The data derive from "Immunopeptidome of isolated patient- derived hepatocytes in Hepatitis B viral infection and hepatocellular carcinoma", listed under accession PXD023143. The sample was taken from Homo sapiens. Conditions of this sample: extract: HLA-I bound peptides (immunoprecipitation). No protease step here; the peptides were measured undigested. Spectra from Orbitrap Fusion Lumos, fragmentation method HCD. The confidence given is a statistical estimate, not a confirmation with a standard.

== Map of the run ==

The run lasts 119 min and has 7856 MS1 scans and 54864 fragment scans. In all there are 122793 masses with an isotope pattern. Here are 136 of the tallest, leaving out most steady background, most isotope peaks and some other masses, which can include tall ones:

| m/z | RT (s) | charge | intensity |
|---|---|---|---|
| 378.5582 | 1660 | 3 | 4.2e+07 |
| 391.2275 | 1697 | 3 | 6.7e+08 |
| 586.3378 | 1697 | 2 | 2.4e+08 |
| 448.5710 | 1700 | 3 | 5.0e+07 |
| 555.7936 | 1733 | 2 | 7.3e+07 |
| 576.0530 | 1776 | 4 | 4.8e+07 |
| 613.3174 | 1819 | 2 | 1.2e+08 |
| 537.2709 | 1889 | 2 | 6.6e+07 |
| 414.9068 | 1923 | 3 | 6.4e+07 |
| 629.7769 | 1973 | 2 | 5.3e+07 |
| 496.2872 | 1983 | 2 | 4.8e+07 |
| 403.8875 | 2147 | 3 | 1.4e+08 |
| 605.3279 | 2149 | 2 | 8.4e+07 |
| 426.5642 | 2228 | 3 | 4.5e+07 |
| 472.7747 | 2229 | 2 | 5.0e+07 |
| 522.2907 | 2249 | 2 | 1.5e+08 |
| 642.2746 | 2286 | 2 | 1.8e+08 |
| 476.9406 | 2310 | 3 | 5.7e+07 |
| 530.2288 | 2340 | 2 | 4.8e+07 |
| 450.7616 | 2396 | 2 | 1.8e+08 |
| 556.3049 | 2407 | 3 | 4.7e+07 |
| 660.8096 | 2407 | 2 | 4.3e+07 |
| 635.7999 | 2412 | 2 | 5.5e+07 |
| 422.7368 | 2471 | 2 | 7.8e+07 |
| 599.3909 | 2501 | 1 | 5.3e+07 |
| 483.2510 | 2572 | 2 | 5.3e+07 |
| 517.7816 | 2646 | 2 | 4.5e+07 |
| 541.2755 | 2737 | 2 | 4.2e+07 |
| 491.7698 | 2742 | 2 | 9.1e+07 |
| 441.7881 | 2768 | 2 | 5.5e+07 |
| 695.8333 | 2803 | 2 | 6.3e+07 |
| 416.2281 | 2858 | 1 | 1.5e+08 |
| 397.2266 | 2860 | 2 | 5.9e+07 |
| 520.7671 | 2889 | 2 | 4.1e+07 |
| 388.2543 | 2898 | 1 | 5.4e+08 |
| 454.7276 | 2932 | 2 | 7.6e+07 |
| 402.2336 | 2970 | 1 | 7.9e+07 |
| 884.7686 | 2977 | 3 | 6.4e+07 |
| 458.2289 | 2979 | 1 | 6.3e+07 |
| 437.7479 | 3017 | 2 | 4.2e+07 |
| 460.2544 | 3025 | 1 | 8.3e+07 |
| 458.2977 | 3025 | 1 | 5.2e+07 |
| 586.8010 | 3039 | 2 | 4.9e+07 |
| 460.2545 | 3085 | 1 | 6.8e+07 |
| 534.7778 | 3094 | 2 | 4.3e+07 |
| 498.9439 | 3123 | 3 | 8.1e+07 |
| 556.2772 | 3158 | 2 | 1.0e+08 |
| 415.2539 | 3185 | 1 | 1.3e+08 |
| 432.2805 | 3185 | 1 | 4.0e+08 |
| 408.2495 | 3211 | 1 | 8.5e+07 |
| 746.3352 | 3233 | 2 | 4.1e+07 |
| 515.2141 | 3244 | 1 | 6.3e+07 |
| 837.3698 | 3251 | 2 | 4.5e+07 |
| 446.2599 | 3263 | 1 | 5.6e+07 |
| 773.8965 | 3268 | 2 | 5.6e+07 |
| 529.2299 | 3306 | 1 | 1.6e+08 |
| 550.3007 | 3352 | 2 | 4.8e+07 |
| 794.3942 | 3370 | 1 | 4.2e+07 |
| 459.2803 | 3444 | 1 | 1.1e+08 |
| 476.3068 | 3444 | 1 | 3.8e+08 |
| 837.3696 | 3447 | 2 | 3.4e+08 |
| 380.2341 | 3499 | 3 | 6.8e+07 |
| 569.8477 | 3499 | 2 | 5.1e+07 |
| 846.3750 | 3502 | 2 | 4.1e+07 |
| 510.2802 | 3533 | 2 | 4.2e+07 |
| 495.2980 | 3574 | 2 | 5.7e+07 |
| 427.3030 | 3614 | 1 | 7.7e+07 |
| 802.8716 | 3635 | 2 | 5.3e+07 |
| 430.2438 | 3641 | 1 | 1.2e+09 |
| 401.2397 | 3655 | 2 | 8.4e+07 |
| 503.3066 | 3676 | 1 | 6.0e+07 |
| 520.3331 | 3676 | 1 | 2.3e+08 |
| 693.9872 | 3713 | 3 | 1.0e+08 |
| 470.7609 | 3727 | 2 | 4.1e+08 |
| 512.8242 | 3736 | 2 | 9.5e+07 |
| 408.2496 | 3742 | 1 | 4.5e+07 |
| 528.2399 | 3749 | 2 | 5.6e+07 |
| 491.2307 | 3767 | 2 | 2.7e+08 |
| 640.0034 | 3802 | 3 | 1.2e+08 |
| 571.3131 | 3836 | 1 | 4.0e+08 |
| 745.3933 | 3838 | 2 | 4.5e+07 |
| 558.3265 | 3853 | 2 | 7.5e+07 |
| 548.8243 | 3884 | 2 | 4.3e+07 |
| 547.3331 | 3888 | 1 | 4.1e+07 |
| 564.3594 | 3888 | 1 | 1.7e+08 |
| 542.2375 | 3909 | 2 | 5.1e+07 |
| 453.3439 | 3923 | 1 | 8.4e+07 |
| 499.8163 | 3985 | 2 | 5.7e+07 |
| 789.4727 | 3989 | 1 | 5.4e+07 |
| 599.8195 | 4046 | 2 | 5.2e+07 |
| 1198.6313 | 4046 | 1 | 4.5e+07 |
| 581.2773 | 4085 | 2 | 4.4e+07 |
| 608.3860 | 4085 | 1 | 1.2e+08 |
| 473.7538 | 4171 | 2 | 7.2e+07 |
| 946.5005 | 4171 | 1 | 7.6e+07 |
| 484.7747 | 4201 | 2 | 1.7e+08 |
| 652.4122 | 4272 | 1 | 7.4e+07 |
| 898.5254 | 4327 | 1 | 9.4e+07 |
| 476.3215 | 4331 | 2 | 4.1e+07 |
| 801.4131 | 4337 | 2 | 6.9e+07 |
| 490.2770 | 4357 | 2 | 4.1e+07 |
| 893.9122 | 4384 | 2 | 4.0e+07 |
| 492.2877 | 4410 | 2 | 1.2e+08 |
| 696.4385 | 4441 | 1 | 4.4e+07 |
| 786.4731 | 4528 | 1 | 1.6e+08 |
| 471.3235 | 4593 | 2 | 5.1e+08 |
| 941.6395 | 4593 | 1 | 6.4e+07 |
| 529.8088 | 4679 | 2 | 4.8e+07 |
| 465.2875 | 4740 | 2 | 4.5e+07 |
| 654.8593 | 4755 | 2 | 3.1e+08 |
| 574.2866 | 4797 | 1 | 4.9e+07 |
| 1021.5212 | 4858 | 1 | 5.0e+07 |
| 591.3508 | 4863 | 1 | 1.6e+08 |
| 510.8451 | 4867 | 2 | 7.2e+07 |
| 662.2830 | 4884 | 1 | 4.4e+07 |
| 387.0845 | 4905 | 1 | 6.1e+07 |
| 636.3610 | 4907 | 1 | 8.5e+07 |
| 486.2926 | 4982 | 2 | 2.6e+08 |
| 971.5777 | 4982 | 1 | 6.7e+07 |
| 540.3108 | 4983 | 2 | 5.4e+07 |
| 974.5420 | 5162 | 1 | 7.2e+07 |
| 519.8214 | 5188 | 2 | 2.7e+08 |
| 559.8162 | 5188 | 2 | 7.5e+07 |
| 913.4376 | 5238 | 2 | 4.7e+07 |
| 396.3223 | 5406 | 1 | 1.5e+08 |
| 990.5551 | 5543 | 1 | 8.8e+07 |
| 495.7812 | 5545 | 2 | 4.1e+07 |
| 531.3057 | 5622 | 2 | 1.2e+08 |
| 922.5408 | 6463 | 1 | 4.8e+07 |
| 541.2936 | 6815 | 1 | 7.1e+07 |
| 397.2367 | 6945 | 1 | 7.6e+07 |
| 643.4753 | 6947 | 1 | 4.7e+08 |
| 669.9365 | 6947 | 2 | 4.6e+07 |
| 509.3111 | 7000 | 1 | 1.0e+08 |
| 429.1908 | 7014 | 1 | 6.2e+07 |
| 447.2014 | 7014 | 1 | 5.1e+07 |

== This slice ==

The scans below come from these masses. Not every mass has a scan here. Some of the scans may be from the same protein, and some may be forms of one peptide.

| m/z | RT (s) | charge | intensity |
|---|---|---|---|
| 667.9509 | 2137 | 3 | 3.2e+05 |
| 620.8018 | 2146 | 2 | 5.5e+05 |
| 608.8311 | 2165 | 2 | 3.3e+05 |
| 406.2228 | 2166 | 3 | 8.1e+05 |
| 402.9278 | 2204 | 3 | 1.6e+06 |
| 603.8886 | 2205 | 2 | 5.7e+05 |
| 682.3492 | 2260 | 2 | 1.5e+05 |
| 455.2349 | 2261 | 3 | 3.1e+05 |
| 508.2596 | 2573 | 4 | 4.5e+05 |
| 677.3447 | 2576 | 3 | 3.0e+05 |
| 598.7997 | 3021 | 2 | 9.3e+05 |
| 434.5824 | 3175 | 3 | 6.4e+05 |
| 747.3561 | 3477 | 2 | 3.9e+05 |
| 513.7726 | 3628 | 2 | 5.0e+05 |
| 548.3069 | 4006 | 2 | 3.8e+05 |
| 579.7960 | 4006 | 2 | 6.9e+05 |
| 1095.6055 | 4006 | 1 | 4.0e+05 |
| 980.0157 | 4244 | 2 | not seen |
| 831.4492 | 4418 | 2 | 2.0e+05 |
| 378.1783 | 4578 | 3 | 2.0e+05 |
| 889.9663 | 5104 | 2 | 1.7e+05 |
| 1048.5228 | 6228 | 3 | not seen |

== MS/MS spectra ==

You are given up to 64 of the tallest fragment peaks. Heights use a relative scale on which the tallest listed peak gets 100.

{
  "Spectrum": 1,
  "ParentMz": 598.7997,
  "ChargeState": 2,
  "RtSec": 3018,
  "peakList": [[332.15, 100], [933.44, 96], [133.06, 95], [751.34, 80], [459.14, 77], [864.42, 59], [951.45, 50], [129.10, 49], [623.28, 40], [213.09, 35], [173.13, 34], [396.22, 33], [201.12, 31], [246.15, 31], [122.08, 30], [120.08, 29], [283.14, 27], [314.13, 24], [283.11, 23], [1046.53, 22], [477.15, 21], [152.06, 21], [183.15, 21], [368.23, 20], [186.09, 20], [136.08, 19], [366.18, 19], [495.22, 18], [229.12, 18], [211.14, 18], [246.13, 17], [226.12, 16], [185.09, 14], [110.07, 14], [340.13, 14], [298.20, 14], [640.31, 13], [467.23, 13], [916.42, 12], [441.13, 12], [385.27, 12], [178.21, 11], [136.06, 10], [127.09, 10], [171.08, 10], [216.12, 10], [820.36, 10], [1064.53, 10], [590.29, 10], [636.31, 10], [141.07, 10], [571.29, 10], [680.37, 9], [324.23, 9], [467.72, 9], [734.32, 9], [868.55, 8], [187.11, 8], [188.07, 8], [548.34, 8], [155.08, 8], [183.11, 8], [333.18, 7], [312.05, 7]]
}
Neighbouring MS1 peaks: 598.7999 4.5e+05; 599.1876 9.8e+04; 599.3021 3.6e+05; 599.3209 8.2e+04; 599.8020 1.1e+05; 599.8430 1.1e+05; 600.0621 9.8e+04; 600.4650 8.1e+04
First choice: DLHEQQLSLN (firm, 99%)
Fragment assignments: imm(H) at 110.07 | y1 at 133.06 | a2 at 201.12 | b2 at 229.12 | y2 at 246.15 | y3 at 333.18 | b3 at 366.18 | b8-H2O^2 at 467.23 | b8-NH3^2 at 467.72 | b4 at 495.22 | parent-NH3^2 at 590.29 | b5 at 623.28 | b6-NH3 at 734.32 | b6 at 751.34 | b7 at 864.42 | b8-H2O at 933.44 | b8 at 951.45 | b9-H2O at 1046.53 | b9 at 1064.53

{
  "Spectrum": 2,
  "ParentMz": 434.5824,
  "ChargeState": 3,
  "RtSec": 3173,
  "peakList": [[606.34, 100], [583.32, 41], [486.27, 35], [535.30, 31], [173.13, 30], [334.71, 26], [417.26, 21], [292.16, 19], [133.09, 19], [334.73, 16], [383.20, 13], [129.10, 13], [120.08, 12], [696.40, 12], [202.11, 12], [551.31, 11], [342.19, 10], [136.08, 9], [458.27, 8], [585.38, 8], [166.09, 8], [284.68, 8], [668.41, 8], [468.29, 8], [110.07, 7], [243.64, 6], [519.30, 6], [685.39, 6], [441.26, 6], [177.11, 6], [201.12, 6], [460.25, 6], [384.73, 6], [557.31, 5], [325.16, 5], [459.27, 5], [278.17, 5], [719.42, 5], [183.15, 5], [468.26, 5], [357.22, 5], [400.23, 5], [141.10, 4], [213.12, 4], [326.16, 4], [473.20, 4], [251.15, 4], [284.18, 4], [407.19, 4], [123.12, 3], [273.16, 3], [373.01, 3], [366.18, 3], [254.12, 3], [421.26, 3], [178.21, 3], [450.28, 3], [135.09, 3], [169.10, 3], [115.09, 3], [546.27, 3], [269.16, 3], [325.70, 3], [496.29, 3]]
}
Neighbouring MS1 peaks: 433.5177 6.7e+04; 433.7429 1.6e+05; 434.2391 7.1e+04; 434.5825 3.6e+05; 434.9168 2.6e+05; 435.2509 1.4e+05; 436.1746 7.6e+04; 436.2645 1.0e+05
First choice: SIREPIANRVF (firm, 99%)
Fragment assignments: imm(F) at 120.08 | y1 at 166.09 | a2 at 173.13 | b2 at 201.12 | b4^2 at 243.64 | b5^2 at 292.16 | ANR internal at 342.19 | b3 at 357.22 | REP internal at 383.20 | y7-NH3^2 at 400.23 | y3 at 421.26 | ANRV internal at 441.26 | a4 at 458.27 | b4-H2O at 468.26 | b4 at 486.27 | IREP internal at 496.29 | b9^2 at 519.30 | y4 at 535.30 | y9^2 at 551.31 | b5 at 583.32 | y5 at 606.34 | a6 at 668.41 | b6 at 696.40 | y6 at 719.42

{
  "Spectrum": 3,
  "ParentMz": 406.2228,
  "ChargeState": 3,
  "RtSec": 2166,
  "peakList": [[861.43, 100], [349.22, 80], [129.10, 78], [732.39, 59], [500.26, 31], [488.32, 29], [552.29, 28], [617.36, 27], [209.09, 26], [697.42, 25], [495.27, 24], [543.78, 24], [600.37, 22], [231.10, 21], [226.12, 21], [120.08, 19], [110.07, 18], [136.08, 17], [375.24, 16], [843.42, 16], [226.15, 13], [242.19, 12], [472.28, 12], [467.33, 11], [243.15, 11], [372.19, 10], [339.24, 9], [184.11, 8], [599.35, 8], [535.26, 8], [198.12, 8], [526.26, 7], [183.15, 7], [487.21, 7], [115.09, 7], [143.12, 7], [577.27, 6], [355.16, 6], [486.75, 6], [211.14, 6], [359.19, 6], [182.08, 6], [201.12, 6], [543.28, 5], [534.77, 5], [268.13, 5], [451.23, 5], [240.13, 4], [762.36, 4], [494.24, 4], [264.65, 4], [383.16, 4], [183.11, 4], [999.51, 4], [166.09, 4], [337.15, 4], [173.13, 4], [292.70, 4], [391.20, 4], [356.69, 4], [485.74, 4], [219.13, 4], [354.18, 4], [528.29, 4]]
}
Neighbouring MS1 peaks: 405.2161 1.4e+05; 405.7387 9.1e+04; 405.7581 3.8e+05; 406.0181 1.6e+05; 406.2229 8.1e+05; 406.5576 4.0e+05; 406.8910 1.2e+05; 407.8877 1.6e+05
First choice: INKEDELRTV (firm, 99%)
Fragment assignments: y2-H2O at 201.12 | y2 at 219.13 | NKE-H2O internal at 354.18 | NKE internal at 372.19 | y3 at 375.24 | y8-NH3^2 at 486.75 | NKED internal at 487.21 | y4 at 488.32 | y8^2 at 495.27 | y9-H2O^2 at 543.28 | y9-NH3^2 at 543.78 | y9^2 at 552.29 | y5-H2O at 599.35 | y5 at 617.36 | y6 at 732.39 | y7-H2O at 843.42 | y7 at 861.43

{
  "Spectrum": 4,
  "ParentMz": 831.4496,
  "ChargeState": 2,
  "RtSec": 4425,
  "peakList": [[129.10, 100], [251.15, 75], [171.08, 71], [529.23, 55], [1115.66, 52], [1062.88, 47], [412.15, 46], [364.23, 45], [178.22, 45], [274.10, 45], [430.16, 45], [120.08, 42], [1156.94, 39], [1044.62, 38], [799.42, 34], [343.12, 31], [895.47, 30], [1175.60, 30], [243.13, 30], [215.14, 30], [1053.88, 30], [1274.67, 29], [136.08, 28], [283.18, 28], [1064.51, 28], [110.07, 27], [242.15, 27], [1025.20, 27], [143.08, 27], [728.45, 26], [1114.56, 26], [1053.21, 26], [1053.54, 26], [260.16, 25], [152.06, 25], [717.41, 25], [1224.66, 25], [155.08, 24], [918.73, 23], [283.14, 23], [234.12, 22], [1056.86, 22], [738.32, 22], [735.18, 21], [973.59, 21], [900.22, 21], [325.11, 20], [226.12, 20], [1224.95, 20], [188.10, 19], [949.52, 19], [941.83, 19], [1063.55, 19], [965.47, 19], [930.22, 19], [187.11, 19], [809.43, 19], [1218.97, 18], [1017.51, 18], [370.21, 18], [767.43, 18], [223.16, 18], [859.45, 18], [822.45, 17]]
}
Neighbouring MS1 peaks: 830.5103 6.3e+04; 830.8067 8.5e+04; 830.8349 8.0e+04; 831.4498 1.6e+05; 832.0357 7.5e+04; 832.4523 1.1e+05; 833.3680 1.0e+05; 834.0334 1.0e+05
First choice: (+42.01)-SGSSSVAAMKKVVQQL (good, 90%)
Fragment assignments: y2-H2O at 242.15 | y2-NH3 at 243.13 | y2 at 260.16 | b3 at 274.10 | b4-H2O at 343.12 | y3-H2O at 370.21 | b5-H2O at 430.16 | b6-H2O at 529.23 | y8 at 973.59 | y9 at 1044.62 | y10 at 1115.66 | b12 at 1175.60 | b13 at 1274.67

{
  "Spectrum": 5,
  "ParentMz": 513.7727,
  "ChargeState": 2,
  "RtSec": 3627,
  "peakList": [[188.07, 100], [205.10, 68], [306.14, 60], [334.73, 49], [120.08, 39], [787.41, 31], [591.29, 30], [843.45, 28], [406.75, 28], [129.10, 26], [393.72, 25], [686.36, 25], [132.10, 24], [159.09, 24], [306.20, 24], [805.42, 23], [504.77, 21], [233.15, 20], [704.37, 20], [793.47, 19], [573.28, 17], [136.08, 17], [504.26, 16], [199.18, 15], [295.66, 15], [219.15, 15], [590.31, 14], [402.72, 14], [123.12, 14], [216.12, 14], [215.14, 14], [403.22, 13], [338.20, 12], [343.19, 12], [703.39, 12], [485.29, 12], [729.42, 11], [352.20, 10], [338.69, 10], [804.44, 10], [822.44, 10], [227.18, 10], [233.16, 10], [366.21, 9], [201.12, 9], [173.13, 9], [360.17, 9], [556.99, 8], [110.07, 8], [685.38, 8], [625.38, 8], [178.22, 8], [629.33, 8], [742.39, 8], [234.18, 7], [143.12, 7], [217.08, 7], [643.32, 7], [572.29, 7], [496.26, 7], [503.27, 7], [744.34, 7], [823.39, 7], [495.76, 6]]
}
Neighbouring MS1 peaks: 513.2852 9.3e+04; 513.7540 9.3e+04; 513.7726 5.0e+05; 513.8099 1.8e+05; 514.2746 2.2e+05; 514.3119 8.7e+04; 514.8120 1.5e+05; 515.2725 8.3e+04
First choice: QGVVHSITW (firm, 99%)
Fragment assignments: imm(H) at 110.07 | imm(W) at 159.09 | y1 at 205.10 | b6-H2O^2 at 295.66 | y2 at 306.14 | b7-H2O^2 at 352.20 | b4-H2O at 366.21 | b8-H2O^2 at 402.72 | b8-NH3^2 at 403.22 | b5-H2O at 503.27 | b5-NH3 at 504.26 | parent-H2O^2 at 504.77 | b6-H2O at 590.31 | b6-NH3 at 591.29 | y5 at 643.32 | b7-H2O at 703.39 | b7-NH3 at 704.37 | y6 at 742.39 | b8-H2O at 804.44 | b8-NH3 at 805.42 | b8 at 822.44

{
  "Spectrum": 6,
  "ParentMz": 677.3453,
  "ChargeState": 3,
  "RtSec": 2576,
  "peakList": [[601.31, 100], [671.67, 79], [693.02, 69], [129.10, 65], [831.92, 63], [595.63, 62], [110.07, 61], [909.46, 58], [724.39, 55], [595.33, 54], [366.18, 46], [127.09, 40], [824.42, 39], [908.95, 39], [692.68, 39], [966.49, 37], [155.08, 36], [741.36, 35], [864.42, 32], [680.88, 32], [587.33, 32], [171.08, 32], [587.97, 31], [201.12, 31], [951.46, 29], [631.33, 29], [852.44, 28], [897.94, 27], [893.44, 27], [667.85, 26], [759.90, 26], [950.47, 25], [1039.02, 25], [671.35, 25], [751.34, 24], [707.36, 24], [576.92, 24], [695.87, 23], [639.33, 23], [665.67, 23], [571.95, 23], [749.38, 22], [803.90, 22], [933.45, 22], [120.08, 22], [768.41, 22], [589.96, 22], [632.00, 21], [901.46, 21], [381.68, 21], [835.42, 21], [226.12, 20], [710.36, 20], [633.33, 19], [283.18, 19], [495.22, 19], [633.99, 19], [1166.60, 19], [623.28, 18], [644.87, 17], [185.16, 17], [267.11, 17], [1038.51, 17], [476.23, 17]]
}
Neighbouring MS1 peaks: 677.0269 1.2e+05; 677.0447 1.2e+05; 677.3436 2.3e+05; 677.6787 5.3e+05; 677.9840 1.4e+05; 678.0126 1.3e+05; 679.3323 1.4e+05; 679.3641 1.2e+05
Against scan 1, the neutral mass is about 833.43 Da heavier. Recurring here: scan 1's b3, b4, b5, b6, b7 and b8. Shifted by that mass: that scan's y1 to 966.49 (y8 here), y3 to 1166.60 (y10 here).
First choice: DLHEQQLSLNQHNRALN (firm, 99%)
Fragment assignments: imm(H) at 110.07 | a2 at 201.12 | b3 at 366.18 | b8^2 at 476.23 | b4 at 495.22 | y5 at 587.33 | y15^3 at 601.31 | b5 at 623.28 | parent-NH3^3 at 671.67 | y12-NH3^2 at 695.87 | y6-NH3 at 707.36 | y6 at 724.39 | b6 at 751.34 | y13-NH3^2 at 759.90 | y13^2 at 768.41 | y14-NH3^2 at 824.42 | y7-NH3 at 835.42 | y7 at 852.44 | b7 at 864.42 | y15^2 at 901.46 | b8-H2O at 933.45 | b8 at 951.46 | y8 at 966.49 | y10 at 1166.60

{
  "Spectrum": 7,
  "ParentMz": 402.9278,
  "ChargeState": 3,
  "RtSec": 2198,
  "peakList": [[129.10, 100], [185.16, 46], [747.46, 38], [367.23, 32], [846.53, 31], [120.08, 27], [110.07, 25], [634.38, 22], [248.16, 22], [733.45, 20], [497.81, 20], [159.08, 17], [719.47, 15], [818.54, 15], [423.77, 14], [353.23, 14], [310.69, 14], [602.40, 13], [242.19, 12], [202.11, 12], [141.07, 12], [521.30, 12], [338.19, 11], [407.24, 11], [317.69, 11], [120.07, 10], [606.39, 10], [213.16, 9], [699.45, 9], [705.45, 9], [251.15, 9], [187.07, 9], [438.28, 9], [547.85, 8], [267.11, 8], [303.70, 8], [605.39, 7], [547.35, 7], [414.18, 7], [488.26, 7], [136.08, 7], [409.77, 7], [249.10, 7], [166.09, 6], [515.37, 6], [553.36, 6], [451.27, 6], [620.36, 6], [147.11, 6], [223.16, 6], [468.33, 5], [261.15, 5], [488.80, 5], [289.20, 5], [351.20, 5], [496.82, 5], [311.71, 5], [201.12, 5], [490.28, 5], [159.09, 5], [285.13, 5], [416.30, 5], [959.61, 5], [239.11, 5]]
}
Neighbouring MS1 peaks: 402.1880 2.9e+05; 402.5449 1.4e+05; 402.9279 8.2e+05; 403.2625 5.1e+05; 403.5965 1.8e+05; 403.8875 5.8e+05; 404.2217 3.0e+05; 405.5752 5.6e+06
First choice: LVVRHQLLKT (firm, 99%)
Fragment assignments: imm(H) at 110.07 | y1 at 120.07 | a2 at 185.16 | b2 at 213.16 | y2 at 248.16 | b6^2 at 367.23 | b7^2 at 423.77 | b4 at 468.33 | y8-H2O^2 at 488.80 | y8^2 at 497.81 | VRHQ internal at 521.30 | y9^2 at 547.35 | y9^2 13C at 547.85 | b5 at 605.39 | a6 at 705.45 | b6 at 733.45 | a7 at 818.54 | b7 at 846.53 | b8 at 959.61

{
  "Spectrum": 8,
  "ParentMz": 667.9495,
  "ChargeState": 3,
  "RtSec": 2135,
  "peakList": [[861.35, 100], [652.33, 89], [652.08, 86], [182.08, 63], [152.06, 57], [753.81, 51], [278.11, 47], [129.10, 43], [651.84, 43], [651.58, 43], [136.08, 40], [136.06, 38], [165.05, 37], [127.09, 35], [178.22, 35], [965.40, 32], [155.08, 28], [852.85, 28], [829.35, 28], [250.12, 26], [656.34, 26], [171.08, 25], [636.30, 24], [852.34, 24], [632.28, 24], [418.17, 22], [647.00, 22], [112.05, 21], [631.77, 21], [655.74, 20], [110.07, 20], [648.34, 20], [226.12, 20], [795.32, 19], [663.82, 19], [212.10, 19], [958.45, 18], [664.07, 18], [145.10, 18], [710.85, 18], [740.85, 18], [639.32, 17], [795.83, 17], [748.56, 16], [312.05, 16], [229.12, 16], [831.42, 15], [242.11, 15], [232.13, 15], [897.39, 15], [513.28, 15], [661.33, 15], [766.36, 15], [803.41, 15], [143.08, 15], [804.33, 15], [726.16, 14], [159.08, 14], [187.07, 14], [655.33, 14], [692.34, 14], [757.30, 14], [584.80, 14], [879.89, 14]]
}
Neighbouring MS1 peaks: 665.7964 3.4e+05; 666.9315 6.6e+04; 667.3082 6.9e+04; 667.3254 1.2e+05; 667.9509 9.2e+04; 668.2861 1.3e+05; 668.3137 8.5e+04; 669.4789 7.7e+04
First choice: SDSERKM(+15.99)DPAEEDTNVY (good, 90%)
Fragment assignments: imm(Y) at 136.08 | y1 at 182.08 | b11^2 at 631.77 | b11^2 13C at 632.28 | b13^2 at 753.81 | b14-H2O^2 at 795.32 | b14^2 at 804.33 | b15-H2O^2 at 852.34 | b15-H2O^2 13C at 852.85 | b15^2 at 861.35 | b8 at 965.40

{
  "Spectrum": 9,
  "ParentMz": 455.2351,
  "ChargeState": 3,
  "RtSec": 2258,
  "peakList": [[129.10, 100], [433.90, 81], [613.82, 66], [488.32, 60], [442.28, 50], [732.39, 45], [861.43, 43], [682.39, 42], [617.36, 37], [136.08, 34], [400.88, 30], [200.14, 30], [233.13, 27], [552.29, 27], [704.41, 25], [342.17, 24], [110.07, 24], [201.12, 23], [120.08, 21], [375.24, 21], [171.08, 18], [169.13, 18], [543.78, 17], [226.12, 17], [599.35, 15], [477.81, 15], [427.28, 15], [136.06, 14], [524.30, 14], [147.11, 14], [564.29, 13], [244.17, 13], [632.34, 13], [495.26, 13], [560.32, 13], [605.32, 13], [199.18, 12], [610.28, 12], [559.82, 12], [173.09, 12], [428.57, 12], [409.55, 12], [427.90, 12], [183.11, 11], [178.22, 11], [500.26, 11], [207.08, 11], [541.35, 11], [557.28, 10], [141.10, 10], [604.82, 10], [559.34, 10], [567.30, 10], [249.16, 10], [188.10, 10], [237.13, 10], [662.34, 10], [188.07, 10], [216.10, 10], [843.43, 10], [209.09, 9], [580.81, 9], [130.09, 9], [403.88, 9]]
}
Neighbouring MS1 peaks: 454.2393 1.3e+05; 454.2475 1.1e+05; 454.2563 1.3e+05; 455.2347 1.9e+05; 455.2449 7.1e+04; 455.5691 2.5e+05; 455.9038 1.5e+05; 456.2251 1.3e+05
Relative to scan 3, this peptide measures about 147.04 Da heavier. Recurring here: that scan's y3, y4, y5, y6, y7, y8^2 and y9^2.
First choice: M(+15.99)INKEDELRTV (firm, 99%)
Fragment assignments: y2-H2O at 201.12 | a2 at 233.13 | y3 at 375.24 | parent-CH4SO^3 at 433.90 | y4 at 488.32 | y8^2 at 495.26 | y9-NH3^2 at 543.78 | y9^2 at 552.29 | y5-H2O at 599.35 | y5 at 617.36 | y6 at 732.39 | y7-H2O at 843.43 | y7 at 861.43

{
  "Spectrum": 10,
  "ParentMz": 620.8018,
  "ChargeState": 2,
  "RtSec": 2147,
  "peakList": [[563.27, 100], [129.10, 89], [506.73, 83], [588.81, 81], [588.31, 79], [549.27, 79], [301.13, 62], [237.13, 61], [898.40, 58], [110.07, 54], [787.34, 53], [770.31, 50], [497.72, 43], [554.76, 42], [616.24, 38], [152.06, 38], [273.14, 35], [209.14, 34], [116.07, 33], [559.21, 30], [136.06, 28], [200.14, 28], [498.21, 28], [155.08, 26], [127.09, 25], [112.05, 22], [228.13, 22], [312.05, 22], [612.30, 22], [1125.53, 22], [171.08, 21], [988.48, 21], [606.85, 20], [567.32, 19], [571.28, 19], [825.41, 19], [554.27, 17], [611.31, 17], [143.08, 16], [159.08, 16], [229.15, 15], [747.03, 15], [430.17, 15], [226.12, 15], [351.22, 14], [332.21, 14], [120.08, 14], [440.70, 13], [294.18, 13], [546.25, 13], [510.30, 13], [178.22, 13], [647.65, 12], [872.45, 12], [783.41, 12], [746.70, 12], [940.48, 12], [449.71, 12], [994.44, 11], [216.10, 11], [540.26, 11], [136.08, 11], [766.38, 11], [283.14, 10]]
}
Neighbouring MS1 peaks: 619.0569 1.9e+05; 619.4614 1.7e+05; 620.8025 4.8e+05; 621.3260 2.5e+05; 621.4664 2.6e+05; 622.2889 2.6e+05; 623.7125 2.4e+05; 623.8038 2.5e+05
First choice: HYEEGPGKNLP (firm, 99%)
Fragment assignments: imm(H) at 110.07 | y1 at 116.07 | GP-CO internal at 127.09 | imm(Y) at 136.08 | GP internal at 155.08 | NL-CO internal at 200.14 | NL internal at 228.13 | y2 at 229.15 | a2 at 273.14 | b2 at 301.13 | b3 at 430.17 | b8-H2O^2 at 440.70 | b8^2 at 449.71 | b9-H2O^2 at 497.72 | b9-NH3^2 at 498.21 | b9^2 at 506.73 | PGKNL internal at 510.30 | b10-H2O^2 at 554.27 | b10-NH3^2 at 554.76 | b4 at 559.21 | b10^2 at 563.27 | b5 at 616.24 | b7 at 770.31 | b8 at 898.40 | y9 at 940.48 | b9-H2O at 994.44 | b10 at 1125.53

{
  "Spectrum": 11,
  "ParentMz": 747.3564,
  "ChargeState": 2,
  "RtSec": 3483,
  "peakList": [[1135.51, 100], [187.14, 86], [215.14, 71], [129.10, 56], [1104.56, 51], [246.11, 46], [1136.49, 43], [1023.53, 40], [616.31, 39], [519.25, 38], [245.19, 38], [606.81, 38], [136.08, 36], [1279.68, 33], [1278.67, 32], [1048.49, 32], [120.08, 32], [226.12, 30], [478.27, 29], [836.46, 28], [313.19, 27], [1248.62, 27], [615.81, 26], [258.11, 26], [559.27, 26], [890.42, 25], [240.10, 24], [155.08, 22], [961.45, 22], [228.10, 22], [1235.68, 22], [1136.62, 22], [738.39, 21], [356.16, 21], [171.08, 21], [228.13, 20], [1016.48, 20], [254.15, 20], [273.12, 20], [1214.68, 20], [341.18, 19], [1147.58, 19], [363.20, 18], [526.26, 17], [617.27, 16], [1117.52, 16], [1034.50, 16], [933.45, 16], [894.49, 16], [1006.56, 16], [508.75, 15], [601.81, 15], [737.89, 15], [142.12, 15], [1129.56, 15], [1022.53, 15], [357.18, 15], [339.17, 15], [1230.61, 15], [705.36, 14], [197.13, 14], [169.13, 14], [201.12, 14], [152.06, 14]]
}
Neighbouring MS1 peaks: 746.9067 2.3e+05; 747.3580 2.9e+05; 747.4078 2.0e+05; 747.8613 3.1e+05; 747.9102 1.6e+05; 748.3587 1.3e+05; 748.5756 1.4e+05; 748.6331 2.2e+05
First choice: SGTISSASFHPQQF (good, 90%)
Fragment assignments: imm(F) at 120.08 | b3-H2O at 228.10 | b3 at 246.11 | b4-H2O at 341.18 | y4 at 519.25 | y7 at 890.42 | y8 at 961.45 | y9 at 1048.49 | y10-H2O at 1117.52 | y10 at 1135.51

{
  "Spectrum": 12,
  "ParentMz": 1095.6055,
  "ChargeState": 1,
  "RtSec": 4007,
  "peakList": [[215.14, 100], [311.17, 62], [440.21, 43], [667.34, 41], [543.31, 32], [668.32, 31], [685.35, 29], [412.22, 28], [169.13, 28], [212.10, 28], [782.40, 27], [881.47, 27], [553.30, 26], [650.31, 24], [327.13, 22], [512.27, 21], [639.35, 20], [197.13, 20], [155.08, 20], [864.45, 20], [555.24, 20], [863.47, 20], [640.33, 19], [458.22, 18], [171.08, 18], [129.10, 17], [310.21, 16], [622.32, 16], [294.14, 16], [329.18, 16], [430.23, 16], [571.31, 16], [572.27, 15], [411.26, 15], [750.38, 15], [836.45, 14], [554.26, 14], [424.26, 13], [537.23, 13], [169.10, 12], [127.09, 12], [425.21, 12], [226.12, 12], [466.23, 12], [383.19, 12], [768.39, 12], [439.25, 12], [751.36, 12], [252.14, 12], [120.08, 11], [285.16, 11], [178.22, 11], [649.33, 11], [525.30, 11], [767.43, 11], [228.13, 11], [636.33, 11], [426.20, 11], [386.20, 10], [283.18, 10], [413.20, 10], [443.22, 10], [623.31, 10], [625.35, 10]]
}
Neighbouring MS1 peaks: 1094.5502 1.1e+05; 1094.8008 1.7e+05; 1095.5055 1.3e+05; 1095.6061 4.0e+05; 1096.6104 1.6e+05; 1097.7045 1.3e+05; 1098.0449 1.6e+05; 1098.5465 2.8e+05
First choice: LEGTGINPVPV (firm, 99%)
Fragment assignments: y2-H2O at 197.13 | y2 at 215.14 | GIN internal at 285.16 | NPV internal at 311.17 | GTGI internal at 329.18 | TGIN internal at 386.20 | y4 at 411.26 | INPV internal at 424.26 | a5 at 430.23 | b5-H2O at 440.21 | b5 at 458.22 | y5 at 525.30 | a6 at 543.31 | b6-H2O at 553.30 | b6 at 571.31 | b7-H2O at 667.34 | b7-NH3 at 668.32 | b7 at 685.35 | b8 at 782.40 | y9-NH3 at 836.45 | b9-H2O at 863.47 | b9-NH3 at 864.45 | b9 at 881.47

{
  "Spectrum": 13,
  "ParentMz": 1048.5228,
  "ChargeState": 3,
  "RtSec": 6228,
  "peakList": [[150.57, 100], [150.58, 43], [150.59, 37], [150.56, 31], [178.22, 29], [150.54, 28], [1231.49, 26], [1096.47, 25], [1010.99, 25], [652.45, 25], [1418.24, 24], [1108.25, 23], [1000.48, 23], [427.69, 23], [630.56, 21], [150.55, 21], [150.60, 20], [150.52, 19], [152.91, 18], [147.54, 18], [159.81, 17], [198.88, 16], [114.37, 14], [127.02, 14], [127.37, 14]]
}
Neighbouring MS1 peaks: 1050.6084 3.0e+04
First choice: unidentified

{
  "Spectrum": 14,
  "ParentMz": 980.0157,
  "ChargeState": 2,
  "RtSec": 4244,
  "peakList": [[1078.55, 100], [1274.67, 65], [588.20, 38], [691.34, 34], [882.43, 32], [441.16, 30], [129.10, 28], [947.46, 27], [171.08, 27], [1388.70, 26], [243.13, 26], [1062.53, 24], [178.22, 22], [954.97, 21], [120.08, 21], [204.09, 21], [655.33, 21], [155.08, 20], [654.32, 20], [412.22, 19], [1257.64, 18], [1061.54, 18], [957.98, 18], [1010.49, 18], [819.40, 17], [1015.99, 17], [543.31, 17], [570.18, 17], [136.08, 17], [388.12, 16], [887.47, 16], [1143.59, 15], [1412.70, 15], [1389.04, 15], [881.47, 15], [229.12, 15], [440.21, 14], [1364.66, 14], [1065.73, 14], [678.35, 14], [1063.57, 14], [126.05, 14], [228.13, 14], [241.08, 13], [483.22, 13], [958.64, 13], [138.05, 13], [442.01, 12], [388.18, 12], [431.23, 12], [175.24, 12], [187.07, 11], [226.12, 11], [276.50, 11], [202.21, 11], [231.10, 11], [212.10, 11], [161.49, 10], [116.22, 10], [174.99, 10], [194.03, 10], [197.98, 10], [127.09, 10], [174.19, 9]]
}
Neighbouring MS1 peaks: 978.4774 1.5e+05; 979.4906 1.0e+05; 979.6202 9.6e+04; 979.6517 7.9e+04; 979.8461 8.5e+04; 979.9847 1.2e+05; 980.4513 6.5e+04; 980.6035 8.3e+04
Against scan 12, this peptide measures about 863.42 Da heavier. The peaks in common include scan 12's b9. Shifted by that mass: that scan's y2 to 1078.55 (y9 here), y4 to 1274.67 (y11 here), y5 to 1388.70 (y12 here).
First choice: LEGTGINPVPVDLHEQQL (good, 90%)
Fragment assignments: b2 at 243.13 | b5-H2O at 440.21 | y5 at 654.32 | PVDLHE internal at 691.34 | b9 at 881.47 | y7 at 882.43 | y9 at 1078.55 | y11-NH3 at 1257.64 | y11 at 1274.67 | y12 at 1388.70

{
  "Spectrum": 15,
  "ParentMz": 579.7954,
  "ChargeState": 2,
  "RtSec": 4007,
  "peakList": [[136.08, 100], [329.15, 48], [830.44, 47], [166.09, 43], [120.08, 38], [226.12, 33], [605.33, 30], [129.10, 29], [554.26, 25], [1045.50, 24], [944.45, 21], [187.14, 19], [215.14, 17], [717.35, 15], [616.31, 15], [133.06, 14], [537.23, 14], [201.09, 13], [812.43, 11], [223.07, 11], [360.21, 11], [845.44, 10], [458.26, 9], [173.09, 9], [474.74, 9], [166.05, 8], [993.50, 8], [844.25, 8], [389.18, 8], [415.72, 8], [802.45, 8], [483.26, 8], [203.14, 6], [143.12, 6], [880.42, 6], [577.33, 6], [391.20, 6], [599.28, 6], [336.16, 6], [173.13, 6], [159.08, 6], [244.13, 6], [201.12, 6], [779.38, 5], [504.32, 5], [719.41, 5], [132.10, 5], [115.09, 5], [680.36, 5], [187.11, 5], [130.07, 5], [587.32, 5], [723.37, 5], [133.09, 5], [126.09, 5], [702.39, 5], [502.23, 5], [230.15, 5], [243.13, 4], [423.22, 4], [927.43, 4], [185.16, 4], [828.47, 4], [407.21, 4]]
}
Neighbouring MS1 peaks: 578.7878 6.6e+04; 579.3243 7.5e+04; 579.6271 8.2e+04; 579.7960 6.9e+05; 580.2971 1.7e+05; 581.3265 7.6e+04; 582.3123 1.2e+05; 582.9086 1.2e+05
First choice: ITKDFPQYF (firm, 99%)
Fragment assignments: imm(F) at 120.08 | imm(Y) at 136.08 | y1 at 166.09 | a2 at 187.14 | b2 at 215.14 | PQ internal at 226.12 | TK internal at 230.15 | KD internal at 244.13 | y2 at 329.15 | PQY internal at 389.18 | KDF internal at 391.20 | b7-NH3^2 at 407.21 | b7^2 at 415.72 | b4 at 458.26 | y4-NH3 at 537.23 | y4 at 554.26 | a5 at 577.33 | b5-H2O at 587.32 | b5 at 605.33 | b6 at 702.39 | a7 at 802.45 | b7-H2O at 812.43 | b7 at 830.44 | y7-NH3 at 927.43 | y7 at 944.45 | b8 at 993.50 | y8 at 1045.50

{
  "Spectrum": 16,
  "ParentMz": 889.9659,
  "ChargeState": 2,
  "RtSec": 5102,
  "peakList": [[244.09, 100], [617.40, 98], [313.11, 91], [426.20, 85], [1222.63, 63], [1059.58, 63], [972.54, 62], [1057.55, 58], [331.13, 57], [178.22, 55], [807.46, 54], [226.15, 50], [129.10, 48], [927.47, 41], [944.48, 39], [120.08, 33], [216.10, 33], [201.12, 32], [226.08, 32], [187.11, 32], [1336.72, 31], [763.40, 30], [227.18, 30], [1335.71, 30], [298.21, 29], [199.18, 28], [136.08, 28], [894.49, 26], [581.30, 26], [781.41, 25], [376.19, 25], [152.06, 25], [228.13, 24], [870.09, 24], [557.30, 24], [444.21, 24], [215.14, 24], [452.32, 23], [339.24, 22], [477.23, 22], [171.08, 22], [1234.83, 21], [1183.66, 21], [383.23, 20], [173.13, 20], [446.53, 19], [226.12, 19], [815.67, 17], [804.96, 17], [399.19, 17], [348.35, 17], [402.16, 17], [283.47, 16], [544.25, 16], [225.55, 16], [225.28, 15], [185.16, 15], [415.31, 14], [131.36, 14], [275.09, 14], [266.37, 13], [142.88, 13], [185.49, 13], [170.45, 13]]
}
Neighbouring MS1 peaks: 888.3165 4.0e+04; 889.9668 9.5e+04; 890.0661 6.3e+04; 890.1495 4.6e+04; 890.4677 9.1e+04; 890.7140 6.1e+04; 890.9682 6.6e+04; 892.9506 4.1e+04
First choice: NESLLYSPEEPKILF (firm, 99%)
Fragment assignments: imm(F) at 120.08 | imm(Y) at 136.08 | SL-CO internal at 173.13 | LL-CO internal at 199.18 | SL internal at 201.12 | a2 at 216.10 | b2-H2O at 226.08 | PK internal at 226.15 | LL internal at 227.18 | b2 at 244.09 | b3-H2O at 313.11 | b3 at 331.13 | PKI internal at 339.24 | b4-H2O at 426.20 | b4 at 444.21 | PKIL internal at 452.32 | b5 at 557.30 | PEEPK internal at 581.30 | y5 at 617.40 | y8 at 972.54 | y9 at 1059.58 | y10 at 1222.63 | y11 at 1335.71 | y11 13C at 1336.72

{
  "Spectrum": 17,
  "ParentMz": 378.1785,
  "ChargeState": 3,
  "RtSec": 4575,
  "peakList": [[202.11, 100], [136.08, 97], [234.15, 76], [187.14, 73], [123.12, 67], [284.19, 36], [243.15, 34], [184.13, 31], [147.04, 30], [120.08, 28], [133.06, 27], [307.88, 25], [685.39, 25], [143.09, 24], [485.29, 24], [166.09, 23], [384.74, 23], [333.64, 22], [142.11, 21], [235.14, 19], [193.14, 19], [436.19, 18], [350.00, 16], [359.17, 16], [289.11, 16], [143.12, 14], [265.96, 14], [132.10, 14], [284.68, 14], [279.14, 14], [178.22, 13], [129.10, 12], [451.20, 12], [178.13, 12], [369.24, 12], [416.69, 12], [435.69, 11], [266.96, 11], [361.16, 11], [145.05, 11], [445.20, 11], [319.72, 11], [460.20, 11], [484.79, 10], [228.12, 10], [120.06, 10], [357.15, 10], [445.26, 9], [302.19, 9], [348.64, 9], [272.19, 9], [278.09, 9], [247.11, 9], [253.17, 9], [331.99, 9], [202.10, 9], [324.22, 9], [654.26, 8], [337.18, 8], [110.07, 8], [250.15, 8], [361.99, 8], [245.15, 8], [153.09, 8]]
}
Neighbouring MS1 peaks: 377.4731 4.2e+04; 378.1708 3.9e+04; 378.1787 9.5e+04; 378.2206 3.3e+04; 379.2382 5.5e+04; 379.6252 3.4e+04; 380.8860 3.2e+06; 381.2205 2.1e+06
First choice: not identified

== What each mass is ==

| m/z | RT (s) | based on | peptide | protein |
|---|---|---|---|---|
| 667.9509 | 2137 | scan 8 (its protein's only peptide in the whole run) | SDSERKM(+15.99)DPAEEDTNVY | SDC2 (rests on one peptide) |
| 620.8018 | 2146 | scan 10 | HYEEGPGKNLP | COX7C |
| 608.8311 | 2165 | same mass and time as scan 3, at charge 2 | INKEDELRTV | NADK2 |
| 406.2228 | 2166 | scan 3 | INKEDELRTV | NADK2 |
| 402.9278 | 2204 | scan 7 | LVVRHQLLKT | COX7C |
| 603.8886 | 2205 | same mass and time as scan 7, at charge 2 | LVVRHQLLKT | COX7C |
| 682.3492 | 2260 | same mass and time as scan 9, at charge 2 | M(+15.99)INKEDELRTV | NADK2 |
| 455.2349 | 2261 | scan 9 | M(+15.99)INKEDELRTV | NADK2 |
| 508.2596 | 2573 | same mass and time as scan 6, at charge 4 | DLHEQQLSLNQHNRALN | NADK2 |
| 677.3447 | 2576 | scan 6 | DLHEQQLSLNQHNRALN | NADK2 |
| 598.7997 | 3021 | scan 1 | DLHEQQLSLN | NADK2 |
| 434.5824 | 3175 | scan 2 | SIREPIANRVF | NADK2 |
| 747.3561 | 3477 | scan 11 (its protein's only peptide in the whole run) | SGTISSASFHPQQF | PHYH (rests on one peptide) |
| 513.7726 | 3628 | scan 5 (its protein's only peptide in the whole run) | QGVVHSITW | IPO8 (rests on one peptide) |
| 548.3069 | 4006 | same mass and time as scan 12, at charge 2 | LEGTGINPVPV | NADK2 |
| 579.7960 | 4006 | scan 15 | ITKDFPQYF | ANK3 |
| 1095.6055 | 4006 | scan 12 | LEGTGINPVPV | NADK2 |
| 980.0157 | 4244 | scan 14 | LEGTGINPVPVDLHEQQL | NADK2 |
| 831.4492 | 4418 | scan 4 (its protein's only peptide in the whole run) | (+42.01)-SGSSSVAAMKKVVQQL | GNG5 (rests on one peptide) |
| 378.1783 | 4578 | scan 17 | unlabelled | - |
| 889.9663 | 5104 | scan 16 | NESLLYSPEEPKILF | NADK2 |
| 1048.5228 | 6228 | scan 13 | unlabelled | - |

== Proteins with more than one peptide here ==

- Scans 1, 2, 3, 6, 9, 12, 14 and 16: 8 peptides of NAD kinase 2, mitochondrial (NADK2, Q4G0N4). These scans cover residues 226-253, 361-386 and 428-438 of its 442 residues.
- Scans 7 and 10: 2 peptides of Cytochrome c oxidase subunit 7C, mitochondrial (COX7C, P15954). These scans cover residues 18-28 and 54-63 of its 63 residues.